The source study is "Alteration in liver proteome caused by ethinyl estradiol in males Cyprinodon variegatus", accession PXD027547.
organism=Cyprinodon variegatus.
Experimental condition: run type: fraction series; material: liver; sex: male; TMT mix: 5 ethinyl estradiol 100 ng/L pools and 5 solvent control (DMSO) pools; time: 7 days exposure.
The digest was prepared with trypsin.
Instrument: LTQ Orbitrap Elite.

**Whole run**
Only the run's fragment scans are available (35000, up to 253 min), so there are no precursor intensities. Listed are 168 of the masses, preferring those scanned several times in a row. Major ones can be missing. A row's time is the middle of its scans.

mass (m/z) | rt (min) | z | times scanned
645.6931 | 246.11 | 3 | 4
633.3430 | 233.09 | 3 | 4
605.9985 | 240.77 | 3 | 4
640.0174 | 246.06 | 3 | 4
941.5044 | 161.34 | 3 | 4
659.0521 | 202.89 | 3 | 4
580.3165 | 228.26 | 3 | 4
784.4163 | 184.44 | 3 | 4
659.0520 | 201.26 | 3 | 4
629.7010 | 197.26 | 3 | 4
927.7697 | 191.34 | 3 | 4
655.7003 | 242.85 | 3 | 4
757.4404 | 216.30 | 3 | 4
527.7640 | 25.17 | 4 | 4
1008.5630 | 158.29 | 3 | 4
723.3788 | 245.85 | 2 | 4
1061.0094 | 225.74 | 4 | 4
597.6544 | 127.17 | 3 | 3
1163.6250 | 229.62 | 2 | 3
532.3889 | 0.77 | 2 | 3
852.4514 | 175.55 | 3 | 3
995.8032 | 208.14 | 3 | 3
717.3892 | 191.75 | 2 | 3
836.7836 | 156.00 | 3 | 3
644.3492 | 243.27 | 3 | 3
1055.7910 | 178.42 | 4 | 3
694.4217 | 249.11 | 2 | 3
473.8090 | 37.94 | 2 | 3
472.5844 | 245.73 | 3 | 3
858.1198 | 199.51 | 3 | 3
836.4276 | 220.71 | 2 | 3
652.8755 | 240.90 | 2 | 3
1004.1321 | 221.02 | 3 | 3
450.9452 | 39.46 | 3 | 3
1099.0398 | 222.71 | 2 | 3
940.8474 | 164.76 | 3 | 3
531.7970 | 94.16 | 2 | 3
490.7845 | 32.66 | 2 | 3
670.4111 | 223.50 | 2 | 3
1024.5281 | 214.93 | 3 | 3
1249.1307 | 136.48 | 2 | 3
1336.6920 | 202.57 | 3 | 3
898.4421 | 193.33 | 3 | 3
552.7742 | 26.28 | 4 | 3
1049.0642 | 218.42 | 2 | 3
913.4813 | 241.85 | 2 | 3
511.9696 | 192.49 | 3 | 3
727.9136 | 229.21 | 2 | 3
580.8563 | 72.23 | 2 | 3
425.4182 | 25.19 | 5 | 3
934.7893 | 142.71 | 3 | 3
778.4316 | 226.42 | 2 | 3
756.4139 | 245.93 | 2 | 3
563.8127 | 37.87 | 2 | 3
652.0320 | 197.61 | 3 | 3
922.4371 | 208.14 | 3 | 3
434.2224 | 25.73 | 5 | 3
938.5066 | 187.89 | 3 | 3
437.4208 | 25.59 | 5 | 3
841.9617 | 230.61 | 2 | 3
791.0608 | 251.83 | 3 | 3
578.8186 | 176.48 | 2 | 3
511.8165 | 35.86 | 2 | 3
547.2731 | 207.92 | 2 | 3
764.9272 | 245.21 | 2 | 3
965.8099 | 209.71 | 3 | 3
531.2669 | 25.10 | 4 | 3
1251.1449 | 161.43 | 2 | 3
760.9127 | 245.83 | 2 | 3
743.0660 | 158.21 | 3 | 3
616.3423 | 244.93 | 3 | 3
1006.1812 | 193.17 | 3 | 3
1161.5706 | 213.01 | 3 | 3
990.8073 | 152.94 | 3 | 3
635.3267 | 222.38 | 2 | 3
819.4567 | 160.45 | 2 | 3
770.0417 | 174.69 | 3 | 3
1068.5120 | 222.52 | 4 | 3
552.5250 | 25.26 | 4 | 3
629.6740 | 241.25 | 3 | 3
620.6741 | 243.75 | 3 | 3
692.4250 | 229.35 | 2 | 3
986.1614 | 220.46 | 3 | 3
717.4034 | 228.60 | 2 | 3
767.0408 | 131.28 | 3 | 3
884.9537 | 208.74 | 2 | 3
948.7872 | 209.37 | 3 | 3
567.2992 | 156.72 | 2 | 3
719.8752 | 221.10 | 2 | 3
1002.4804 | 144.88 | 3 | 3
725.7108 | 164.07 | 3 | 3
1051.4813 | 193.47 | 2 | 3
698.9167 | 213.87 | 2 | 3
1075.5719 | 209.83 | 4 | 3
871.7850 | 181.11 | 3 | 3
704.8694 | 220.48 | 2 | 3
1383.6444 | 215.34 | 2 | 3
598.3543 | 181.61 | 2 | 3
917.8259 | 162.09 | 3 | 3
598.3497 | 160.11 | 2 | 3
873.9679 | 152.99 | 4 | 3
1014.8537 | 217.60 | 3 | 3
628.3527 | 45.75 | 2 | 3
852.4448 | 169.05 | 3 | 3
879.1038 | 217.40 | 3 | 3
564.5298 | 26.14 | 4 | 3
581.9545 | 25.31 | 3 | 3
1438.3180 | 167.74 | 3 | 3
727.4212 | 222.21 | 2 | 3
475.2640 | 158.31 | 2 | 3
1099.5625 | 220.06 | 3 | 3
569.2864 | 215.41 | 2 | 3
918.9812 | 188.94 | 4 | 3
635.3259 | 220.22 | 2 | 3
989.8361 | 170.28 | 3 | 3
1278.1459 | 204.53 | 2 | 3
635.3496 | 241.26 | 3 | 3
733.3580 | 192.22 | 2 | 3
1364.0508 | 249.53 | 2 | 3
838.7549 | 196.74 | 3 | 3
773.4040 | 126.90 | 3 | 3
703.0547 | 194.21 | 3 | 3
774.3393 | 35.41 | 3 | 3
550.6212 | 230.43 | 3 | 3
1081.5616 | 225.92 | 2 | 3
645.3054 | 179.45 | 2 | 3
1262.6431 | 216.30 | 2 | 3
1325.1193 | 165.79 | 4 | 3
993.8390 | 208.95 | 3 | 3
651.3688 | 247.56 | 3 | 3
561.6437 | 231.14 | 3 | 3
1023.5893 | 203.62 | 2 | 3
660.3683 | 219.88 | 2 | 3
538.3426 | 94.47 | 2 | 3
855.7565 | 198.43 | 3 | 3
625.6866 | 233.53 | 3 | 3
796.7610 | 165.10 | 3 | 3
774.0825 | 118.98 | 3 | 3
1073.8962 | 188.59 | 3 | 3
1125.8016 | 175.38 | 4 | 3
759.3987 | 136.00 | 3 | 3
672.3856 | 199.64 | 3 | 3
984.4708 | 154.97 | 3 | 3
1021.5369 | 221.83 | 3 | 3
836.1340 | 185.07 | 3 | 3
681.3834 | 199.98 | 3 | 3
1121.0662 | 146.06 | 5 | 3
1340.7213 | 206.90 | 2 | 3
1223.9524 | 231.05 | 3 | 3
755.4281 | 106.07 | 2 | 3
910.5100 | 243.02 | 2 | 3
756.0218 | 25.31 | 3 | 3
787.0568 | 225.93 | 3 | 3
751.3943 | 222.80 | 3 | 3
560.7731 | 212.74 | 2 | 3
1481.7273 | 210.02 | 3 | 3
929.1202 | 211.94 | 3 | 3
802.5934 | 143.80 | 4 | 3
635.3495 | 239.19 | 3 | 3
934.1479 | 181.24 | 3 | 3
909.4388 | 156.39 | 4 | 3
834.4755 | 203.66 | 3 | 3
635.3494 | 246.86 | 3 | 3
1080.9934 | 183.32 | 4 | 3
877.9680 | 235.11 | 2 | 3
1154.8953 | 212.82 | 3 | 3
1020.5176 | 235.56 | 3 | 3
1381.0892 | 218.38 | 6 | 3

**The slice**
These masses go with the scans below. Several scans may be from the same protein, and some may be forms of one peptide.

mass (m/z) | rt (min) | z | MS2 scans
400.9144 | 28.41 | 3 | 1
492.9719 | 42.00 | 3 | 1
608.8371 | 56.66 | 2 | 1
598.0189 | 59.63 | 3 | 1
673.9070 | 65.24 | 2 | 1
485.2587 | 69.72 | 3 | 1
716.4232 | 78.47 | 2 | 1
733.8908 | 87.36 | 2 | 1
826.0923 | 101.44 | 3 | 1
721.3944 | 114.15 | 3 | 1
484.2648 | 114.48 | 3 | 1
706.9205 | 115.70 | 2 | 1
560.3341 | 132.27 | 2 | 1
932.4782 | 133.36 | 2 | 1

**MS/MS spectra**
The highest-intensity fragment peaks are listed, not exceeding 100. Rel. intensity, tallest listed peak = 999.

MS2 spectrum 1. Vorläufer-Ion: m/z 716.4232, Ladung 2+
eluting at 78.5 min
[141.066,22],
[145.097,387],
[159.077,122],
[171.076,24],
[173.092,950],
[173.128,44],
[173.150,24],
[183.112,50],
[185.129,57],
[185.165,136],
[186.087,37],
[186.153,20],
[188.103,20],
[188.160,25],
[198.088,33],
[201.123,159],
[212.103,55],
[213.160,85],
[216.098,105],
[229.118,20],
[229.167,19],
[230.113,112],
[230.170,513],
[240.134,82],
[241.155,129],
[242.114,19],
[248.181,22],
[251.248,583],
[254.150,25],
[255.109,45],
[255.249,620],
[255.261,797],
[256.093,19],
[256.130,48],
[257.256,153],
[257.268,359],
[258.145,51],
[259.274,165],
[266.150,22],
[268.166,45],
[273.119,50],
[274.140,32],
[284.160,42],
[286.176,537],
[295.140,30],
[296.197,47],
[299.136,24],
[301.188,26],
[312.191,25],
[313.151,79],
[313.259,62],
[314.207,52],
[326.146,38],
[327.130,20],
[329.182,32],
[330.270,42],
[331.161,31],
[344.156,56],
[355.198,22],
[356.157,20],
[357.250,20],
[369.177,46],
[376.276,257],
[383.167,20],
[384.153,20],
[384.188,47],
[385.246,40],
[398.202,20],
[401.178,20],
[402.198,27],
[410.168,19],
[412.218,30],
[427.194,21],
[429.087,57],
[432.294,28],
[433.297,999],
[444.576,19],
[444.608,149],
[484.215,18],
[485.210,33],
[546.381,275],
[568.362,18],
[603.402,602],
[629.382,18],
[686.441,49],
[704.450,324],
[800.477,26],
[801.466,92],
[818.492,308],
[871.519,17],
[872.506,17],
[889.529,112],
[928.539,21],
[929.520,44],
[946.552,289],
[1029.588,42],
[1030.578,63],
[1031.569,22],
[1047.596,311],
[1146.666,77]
Shortlist:
- TAIVTGANTGIGK(+229.16) (near certain)
Source protein: Zgc:64106 (A0A3Q2EBU8)
What each peak is:
141.066 → int. TG-H2O
145.097 → a2
159.077 → int. TG
173.092 → b2
173.128 → int. VT-CO
183.112 → int. VT-H2O
185.129 → int. AI
185.165 → int. IV-CO
186.087 → int. AN
188.103 → int. NT-CO
198.088 → int. NT-H2O
201.123 → int. VT
212.103 → int. TGA-H2O
213.160 → int. IV
216.098 → int. NT
230.113 → int. TGA
230.170 → whole tag
240.134 → int. VTG-H2O
255.109 → int. NTG-H2O
258.145 → int. VTG
268.166 → b3-H2O
273.119 → int. NTG
286.176 → b3
296.197 → int. IVT-H2O
314.207 → int. IVT
329.182 → int. VTGA
344.156 → int. TGAN
357.250 → a4
376.276 → y1
385.246 → b4
433.297 → y2
546.381 → y3
603.402 → y4
686.441 → y5-H2O
704.450 → y5
800.477 → y6-H2O
801.466 → y6-NH3
818.492 → y6
871.519 → y7-H2O
872.506 → y7-NH3
889.529 → y7
928.539 → y8-H2O
929.520 → y8-NH3
946.552 → y8
1029.588 → y9-H2O
1030.578 → y9-NH3
1047.596 → y9
1146.666 → y10

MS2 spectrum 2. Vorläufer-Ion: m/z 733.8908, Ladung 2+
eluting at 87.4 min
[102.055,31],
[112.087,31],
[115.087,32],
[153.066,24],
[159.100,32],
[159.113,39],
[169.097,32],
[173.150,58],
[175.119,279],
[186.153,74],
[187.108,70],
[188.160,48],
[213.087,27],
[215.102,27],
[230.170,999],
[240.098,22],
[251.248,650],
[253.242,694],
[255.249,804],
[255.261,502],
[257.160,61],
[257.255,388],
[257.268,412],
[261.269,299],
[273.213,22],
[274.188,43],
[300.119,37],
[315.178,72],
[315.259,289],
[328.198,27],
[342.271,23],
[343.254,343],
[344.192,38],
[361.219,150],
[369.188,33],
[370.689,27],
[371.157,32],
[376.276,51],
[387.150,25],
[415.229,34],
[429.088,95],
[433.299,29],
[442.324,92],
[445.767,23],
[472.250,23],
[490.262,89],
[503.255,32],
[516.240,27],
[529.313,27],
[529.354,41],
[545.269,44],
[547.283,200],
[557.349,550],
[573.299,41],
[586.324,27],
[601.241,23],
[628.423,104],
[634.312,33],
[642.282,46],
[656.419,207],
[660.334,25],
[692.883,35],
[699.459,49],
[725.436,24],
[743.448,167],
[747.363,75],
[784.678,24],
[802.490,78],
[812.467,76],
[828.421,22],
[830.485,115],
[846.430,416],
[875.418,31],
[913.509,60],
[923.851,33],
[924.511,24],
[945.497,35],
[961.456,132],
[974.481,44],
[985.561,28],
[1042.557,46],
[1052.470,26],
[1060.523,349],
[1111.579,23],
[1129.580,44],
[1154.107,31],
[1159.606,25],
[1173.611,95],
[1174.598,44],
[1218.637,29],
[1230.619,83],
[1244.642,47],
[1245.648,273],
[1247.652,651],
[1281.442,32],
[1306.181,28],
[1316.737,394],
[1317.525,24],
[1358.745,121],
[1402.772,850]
Shortlist:
- (+229.16)-IVDVSSM(+15.99)ESVR (near certain)
Source protein: Zgc:64106 (A0A3Q2EBU8)
What each peak is:
102.055 → immonium E
112.087 → immonium R-NH3
175.119 → y1
230.170 → whole tag
257.160 → y2-NH3
274.188 → y2
315.259 → a1
343.254 → b1
344.192 → y3-NH3
361.219 → y3
442.324 → b2
472.250 → y4-H2O
490.262 → y4
529.354 → a3
557.349 → b3
573.299 → y5-CH4SO
628.423 → a4
656.419 → b4
660.334 → y6-CH4SO
725.436 → b5-H2O
743.448 → b5
747.363 → y7-CH4SO
802.490 → a6
812.467 → b6-H2O
830.485 → b6
846.430 → y8-CH4SO
961.456 → y9-CH4SO
1042.557 → b8-CH4SO
1060.523 → y10-CH4SO

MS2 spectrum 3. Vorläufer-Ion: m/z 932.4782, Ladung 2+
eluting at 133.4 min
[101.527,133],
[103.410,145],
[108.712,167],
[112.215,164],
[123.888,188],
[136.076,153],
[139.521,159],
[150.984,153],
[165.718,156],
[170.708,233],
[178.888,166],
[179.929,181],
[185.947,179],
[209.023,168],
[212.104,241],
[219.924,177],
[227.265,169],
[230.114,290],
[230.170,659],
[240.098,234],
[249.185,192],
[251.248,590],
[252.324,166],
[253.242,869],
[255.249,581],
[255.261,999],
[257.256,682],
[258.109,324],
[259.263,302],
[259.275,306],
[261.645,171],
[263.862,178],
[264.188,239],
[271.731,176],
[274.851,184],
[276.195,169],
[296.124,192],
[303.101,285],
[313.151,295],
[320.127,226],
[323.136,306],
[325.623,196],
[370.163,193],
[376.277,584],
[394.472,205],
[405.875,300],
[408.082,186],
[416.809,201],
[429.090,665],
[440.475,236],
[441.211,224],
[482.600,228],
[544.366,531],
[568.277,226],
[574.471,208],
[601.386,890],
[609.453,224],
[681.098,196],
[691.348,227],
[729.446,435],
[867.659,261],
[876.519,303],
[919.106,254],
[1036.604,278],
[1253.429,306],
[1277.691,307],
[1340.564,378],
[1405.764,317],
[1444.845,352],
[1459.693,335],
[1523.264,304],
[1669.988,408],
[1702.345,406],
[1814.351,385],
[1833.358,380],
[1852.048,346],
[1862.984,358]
Shortlist:
- (+42.01)-MEQTQTINFGAGPAK(+229.16) (very likely)
Source protein: Phosphoserine aminotransferase (A0A3Q2CWW5)
What each peak is:
230.170 → whole tag
303.101 → b2
376.277 → y1
544.366 → y3
601.386 → y4
729.446 → y6
876.519 → y7

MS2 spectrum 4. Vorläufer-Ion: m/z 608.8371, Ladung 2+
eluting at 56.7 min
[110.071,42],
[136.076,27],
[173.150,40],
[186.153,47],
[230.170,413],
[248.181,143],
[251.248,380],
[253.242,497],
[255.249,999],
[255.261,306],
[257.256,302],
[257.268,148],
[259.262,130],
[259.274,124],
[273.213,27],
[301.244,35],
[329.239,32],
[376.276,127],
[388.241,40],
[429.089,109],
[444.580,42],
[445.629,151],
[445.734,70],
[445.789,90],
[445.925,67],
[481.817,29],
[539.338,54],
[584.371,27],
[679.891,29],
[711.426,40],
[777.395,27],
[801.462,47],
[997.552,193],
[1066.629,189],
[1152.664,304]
Shortlist: unidentified

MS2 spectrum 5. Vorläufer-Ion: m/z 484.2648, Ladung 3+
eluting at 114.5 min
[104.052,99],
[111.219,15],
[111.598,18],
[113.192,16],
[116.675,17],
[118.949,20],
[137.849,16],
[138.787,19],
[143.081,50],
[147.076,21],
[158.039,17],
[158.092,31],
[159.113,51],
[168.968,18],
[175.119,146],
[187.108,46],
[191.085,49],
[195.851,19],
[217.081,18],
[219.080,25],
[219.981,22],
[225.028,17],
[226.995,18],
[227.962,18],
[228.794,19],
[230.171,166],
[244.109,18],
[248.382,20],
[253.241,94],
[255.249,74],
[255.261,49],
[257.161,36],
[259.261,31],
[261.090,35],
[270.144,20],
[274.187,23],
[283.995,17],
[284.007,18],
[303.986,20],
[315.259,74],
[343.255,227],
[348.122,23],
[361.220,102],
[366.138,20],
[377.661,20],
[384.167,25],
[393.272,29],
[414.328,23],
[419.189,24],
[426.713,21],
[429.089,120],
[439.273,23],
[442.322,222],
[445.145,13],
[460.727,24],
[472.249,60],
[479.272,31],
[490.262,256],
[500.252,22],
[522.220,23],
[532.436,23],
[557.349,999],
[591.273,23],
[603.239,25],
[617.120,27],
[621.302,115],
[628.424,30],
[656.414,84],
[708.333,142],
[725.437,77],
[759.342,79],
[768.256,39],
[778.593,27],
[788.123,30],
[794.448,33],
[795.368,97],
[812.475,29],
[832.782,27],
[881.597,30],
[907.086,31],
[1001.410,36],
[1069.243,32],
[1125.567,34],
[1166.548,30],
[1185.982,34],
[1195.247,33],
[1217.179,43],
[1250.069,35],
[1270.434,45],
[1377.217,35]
Relative to scan 2, the neutral mass is about 15.99 Da lighter. Shared peaks include scan 2's b1, b2, b3, b4, y1, y2, y3 and y4.
Shortlist:
- (+229.16)-IVDVSSMESVR (near certain)
Source protein: Zgc:64106 (A0A3Q2EBU8)
What each peak is:
104.052 → immonium M
158.092 → y1-NH3
159.113 → int. VS-CO
175.119 → y1
187.108 → int. VS
191.085 → int. SM-CO
217.081 → int. ES
219.080 → int. SM
230.171 → whole tag
257.161 → y2-NH3
261.090 → int. ME
274.187 → y2
315.259 → a1
343.255 → b1
348.122 → int. SME
361.220 → y3
414.328 → a2
442.322 → b2
472.249 → y4-H2O
490.262 → y4
557.349 → b3
621.302 → y5
628.424 → a4
656.414 → b4
708.333 → y6
725.437 → b5-H2O
795.368 → y7
812.475 → b6-H2O

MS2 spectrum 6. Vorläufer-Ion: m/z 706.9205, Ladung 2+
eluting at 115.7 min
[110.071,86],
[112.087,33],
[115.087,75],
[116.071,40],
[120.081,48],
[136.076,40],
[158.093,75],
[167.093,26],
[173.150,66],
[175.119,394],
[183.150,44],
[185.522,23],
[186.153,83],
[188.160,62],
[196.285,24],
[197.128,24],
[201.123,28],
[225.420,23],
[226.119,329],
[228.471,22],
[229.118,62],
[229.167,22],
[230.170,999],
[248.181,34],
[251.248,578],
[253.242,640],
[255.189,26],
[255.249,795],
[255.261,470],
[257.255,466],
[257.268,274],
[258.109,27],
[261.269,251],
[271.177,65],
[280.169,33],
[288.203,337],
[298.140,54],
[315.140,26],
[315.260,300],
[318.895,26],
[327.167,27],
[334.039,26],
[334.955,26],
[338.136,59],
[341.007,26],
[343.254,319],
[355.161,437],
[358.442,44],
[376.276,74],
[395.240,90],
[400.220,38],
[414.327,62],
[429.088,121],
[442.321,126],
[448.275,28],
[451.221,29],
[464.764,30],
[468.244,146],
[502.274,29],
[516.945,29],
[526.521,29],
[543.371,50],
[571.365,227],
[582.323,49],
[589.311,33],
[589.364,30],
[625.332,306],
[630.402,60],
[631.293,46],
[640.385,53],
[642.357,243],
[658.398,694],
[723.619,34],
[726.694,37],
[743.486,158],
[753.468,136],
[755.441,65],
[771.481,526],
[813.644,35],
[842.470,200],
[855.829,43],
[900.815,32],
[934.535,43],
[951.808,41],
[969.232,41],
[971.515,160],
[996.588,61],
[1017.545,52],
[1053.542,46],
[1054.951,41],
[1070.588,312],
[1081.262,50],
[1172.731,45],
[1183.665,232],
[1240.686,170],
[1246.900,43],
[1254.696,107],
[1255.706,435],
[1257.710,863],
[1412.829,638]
Shortlist:
- (+229.16)-LVESLPQEIR (near certain)
Source protein: Large ribosomal subunit protein bL12m (A0A3Q2CNU8)
What each peak is:
112.087 → immonium R-NH3
158.093 → y1-NH3
175.119 → y1
230.170 → whole tag
271.177 → y2-NH3
288.203 → y2
315.260 → a1
343.254 → b1
355.161 → int. PQE
400.220 → y3-NH3
414.327 → a2
442.321 → b2
468.244 → int. LPQE
543.371 → a3
571.365 → b3
625.332 → y5-NH3
630.402 → a4
640.385 → b4-H2O
642.357 → y5
658.398 → b4
743.486 → a5
753.468 → b5-H2O
755.441 → y6
771.481 → b5
842.470 → y7
971.515 → y8
996.588 → b7
1070.588 → y9
1412.829 → precursor

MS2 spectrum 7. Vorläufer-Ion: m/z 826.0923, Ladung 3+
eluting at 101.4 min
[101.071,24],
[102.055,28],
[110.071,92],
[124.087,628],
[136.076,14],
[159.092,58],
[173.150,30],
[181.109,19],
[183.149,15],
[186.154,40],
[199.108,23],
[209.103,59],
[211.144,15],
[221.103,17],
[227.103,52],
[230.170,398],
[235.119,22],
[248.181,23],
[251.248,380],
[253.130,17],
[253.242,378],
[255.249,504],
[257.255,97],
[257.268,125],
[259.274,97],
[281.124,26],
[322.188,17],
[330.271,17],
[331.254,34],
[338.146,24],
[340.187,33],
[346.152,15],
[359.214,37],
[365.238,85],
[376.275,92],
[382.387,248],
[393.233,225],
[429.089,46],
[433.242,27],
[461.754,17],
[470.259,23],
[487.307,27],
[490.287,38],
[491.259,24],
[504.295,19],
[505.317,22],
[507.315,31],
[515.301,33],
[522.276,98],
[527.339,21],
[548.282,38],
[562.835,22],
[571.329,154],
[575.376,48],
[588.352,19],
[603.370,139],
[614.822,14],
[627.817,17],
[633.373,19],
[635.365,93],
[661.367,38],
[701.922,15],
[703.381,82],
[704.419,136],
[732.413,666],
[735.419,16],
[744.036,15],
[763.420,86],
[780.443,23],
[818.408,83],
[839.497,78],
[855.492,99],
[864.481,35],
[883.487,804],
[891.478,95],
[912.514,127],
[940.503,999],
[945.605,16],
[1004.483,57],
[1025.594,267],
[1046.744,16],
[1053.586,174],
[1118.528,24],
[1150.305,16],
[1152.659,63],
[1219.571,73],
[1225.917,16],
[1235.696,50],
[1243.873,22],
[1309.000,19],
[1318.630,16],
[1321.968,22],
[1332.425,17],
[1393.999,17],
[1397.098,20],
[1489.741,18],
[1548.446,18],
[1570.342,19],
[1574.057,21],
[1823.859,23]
Shortlist:
- (+229.16)-EYIQQHPELNMTQGAMK(+229.16) (very likely)
Source protein: Upstream binding transcription factor (A0A3Q2E9Q4)
What each peak is:
101.071 → immonium Q
102.055 → immonium E
110.071 → immonium H
136.076 → immonium Y
230.170 → whole tag
359.214 → b1
376.275 → y1
490.287 → y2-NH3
507.315 → y2
522.276 → b2
627.817 → b8++
635.365 → b3
735.419 → a4
763.420 → b4
864.481 → y6
891.478 → b5

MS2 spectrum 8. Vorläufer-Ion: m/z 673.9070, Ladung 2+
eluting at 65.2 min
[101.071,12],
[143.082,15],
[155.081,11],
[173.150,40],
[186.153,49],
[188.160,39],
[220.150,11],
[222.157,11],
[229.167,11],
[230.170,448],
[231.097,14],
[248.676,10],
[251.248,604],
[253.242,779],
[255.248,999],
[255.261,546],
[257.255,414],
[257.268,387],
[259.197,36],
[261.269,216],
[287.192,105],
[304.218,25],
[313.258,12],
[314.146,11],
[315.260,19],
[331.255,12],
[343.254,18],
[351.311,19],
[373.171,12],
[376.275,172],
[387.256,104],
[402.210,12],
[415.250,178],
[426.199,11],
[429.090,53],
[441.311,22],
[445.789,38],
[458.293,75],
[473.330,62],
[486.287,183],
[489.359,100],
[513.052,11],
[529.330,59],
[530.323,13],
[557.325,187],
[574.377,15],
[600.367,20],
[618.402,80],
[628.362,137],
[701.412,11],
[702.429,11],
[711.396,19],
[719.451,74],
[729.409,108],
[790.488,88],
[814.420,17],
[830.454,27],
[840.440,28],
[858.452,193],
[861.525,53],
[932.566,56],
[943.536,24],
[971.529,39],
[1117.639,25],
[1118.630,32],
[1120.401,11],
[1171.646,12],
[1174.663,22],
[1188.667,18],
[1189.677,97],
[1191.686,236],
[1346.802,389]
Shortlist:
- (+229.16)-GQAAATEIK(+229.16) (near certain)
Source protein: Zgc:64106 (A0A3Q2EBU8)
What each peak is:
101.071 → immonium Q
230.170 → whole tag
259.197 → a1
287.192 → b1
373.171 → int. AATE
376.275 → y1
387.256 → a2
415.250 → b2
458.293 → a3
486.287 → b3
489.359 → y2
529.330 → a4
557.325 → b4
600.367 → a5
618.402 → y3
628.362 → b5
701.412 → a6
702.429 → y4-NH3
711.396 → b6-H2O
719.451 → y4
729.409 → b6
790.488 → y5
830.454 → a7
840.440 → b7-H2O
858.452 → b7
861.525 → y6
932.566 → y7
943.536 → a8
971.529 → b8
1346.802 → precursor

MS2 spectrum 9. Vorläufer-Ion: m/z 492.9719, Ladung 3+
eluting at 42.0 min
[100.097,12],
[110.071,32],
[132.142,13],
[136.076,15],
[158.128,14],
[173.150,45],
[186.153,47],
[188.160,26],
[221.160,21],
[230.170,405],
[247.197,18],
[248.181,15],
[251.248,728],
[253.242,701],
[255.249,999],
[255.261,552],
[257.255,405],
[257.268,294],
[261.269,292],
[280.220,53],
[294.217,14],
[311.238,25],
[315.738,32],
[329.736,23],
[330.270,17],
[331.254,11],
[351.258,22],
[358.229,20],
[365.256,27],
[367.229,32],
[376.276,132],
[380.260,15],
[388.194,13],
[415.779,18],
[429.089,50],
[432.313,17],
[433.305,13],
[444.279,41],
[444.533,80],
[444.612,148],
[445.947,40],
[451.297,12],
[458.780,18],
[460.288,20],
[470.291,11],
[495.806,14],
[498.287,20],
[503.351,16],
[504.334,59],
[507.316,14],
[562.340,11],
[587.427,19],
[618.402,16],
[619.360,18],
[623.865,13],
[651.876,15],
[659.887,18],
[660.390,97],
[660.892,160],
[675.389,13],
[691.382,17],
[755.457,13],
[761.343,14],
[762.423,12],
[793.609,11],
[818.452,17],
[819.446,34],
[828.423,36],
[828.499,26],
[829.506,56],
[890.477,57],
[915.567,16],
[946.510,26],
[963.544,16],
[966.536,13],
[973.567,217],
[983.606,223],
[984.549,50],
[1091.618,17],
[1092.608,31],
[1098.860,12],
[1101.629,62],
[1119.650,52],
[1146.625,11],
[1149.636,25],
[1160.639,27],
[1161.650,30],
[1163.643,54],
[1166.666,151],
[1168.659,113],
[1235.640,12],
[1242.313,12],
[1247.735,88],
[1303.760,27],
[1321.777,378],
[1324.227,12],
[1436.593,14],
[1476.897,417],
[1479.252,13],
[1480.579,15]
Shortlist:
- (+229.16)-K(+229.16)AAEDQK(+229.16) (very likely)
Source protein: Upstream binding transcription factor (A0A3Q2E9Q4)
What each peak is:
230.170 → whole tag
294.217 → b1++
329.736 → b2++
365.256 → b3++
376.276 → y1
504.334 → y2
587.427 → b1
619.360 → y3
819.446 → y5
890.477 → y6
973.567 → b5
1101.629 → b6
1476.897 → precursor

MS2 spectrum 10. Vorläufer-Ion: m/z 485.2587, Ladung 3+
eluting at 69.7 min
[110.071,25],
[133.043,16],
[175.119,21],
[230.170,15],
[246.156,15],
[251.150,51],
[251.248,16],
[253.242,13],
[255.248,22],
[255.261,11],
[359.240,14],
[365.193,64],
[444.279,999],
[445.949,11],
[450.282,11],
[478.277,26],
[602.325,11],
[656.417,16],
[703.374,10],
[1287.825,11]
Shortlist:
- LHNIIC(+57.02)TNELAR (near certain)
Source protein: Zgc:64106 (A0A3Q2EBU8)
What each peak is:
110.071 → immonium H
133.043 → immonium C(cam)
175.119 → y1
246.156 → y2
251.150 → b2
359.240 → y3
365.193 → b3
450.282 → a4
478.277 → b4
602.325 → y5
703.374 → y6

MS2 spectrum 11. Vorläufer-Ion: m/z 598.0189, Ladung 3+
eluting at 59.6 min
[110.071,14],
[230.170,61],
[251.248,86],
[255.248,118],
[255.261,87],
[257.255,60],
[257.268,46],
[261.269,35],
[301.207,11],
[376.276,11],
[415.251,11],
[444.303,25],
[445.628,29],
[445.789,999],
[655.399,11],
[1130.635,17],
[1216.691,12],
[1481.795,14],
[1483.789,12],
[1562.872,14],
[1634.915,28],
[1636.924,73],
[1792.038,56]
Shortlist:
- (+229.16)-ANVSK(+229.16)EEAEK(+229.16) (very likely)
Source protein: Large ribosomal subunit protein bL12m (A0A3Q2CNU8)
What each peak is:
230.170 → whole tag
301.207 → b1
376.276 → y1
415.251 → b2
1216.691 → b7
1792.038 → precursor

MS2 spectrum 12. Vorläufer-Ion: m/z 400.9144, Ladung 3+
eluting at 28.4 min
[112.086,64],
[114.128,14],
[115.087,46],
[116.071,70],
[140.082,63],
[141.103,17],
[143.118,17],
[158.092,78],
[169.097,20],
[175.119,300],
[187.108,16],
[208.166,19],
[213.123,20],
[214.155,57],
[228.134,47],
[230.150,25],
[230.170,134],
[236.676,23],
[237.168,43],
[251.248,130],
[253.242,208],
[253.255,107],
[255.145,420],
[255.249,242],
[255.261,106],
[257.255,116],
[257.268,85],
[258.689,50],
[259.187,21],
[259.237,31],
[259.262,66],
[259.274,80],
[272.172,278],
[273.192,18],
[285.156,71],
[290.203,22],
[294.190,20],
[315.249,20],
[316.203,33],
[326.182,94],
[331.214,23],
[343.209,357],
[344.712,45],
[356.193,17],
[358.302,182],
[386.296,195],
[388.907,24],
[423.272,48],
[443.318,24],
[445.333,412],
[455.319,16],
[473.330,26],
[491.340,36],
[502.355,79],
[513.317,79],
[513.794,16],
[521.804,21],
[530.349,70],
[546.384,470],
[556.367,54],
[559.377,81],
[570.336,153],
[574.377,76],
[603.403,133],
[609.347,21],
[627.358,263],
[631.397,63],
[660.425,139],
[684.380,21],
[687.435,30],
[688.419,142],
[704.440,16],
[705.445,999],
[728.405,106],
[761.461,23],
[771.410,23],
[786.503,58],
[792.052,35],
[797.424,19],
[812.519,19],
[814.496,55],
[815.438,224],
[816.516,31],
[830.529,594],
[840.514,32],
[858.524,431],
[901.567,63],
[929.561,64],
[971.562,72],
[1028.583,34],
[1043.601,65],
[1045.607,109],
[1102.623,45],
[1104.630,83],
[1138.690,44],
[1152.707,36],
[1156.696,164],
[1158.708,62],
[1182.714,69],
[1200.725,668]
Shortlist: not identified

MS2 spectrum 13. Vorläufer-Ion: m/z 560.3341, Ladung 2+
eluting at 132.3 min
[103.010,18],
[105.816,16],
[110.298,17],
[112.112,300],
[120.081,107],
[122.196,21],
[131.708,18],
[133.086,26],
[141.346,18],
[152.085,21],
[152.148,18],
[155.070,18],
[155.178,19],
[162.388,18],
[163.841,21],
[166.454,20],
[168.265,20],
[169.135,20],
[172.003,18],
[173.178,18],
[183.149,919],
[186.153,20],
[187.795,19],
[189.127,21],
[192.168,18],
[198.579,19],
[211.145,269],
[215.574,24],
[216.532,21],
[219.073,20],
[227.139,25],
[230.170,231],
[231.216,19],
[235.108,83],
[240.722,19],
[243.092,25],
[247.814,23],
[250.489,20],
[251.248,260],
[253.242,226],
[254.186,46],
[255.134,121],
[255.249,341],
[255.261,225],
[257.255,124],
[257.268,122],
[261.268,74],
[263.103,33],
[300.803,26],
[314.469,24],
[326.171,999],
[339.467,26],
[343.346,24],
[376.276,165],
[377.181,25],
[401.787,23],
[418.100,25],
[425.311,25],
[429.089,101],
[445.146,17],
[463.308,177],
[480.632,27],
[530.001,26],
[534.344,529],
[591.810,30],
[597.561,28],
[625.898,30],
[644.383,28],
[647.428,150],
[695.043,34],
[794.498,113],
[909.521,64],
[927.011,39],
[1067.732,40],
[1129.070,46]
Shortlist: no reliable match

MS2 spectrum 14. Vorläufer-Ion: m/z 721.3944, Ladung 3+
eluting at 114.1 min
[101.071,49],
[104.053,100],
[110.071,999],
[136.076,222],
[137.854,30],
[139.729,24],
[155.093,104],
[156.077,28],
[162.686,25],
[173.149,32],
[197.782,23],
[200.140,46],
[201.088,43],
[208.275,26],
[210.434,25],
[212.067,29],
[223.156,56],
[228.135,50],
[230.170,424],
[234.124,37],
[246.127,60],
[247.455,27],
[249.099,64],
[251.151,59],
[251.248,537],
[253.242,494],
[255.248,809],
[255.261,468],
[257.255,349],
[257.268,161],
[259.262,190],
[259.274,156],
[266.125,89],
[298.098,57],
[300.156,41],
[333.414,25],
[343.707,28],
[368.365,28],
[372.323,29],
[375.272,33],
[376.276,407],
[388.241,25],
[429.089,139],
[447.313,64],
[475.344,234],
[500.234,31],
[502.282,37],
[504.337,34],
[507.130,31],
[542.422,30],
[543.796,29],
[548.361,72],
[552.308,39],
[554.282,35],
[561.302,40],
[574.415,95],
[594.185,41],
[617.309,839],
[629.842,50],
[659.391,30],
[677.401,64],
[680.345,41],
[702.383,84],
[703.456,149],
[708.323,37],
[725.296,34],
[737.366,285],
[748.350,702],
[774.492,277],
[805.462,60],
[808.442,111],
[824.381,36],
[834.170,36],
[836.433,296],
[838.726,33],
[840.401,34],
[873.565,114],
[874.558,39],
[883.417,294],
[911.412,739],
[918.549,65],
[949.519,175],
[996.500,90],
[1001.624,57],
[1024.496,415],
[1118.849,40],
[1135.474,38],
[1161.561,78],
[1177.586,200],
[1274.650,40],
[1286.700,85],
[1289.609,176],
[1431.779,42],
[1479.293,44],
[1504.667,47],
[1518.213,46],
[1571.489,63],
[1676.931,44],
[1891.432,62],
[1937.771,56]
Shortlist:
- (+229.16)-GTNDMYLHQVAEVVK(+229.16) (near certain)
Source protein: Cystatin-C-like (A0A3Q2CCM6)
What each peak is:
101.071 → immonium Q
104.053 → immonium M
110.071 → immonium H
136.076 → immonium Y
200.140 → int. QV-CO
201.088 → int. AE
223.156 → int. LH-CO
228.135 → int. QV
230.170 → whole tag
251.151 → int. LH
266.125 → int. HQ
300.156 → int. VAE
376.276 → y1
388.241 → b2
475.344 → y2
502.282 → b3
574.415 → y3
617.309 → b4
703.456 → y4
748.350 → b5
774.492 → y5
873.565 → y6
883.417 → a6
911.412 → b6
996.500 → a7
1001.624 → y7
1024.496 → b7
1161.561 → b8
1289.609 → b9

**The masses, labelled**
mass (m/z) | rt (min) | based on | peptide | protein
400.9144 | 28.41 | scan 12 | unknown | -
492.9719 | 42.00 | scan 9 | (+229.16)-K(+229.16)AAEDQK(+229.16) | Upstream binding transcription factor (A0A3Q2E9Q4)
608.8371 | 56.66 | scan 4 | unknown | -
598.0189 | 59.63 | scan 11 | (+229.16)-ANVSK(+229.16)EEAEK(+229.16) | Large ribosomal subunit protein bL12m (A0A3Q2CNU8)
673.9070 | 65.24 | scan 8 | (+229.16)-GQAAATEIK(+229.16) | Zgc:64106 (A0A3Q2EBU8)
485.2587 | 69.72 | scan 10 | LHNIIC(+57.02)TNELAR | Zgc:64106 (A0A3Q2EBU8)
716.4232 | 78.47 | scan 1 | TAIVTGANTGIGK(+229.16) | Zgc:64106 (A0A3Q2EBU8)
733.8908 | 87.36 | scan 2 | (+229.16)-IVDVSSM(+15.99)ESVR | Zgc:64106 (A0A3Q2EBU8)
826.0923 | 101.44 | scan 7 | (+229.16)-EYIQQHPELNMTQGAMK(+229.16) | Upstream binding transcription factor (A0A3Q2E9Q4)
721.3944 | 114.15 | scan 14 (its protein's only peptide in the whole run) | (+229.16)-GTNDMYLHQVAEVVK(+229.16) | Cystatin-C-like (A0A3Q2CCM6) (rests on one peptide)
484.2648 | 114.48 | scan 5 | (+229.16)-IVDVSSMESVR | Zgc:64106 (A0A3Q2EBU8)
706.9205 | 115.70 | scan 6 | (+229.16)-LVESLPQEIR | Large ribosomal subunit protein bL12m (A0A3Q2CNU8)
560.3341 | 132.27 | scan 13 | unknown | -
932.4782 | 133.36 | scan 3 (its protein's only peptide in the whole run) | (+42.01)-MEQTQTINFGAGPAK(+229.16) | Phosphoserine aminotransferase (A0A3Q2CWW5) (rests on one peptide)

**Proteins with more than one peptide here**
- Scans 1, 2, 5, 8 and 10: 4 peptides of Zgc:64106 (A0A3Q2EBU8). These scans cover residues 44-56, 79-87, 99-109 and 209-220 of its 321 residues.
- Scans 6 and 11: 2 peptides of Large ribosomal subunit protein bL12m (A0A3Q2CNU8). These scans cover residues 161-180 of its 195 residues.
- Scans 7 and 9: 2 peptides of Upstream binding transcription factor (A0A3Q2E9Q4). These scans cover residues 256-272 and 522-528 of its 780 residues.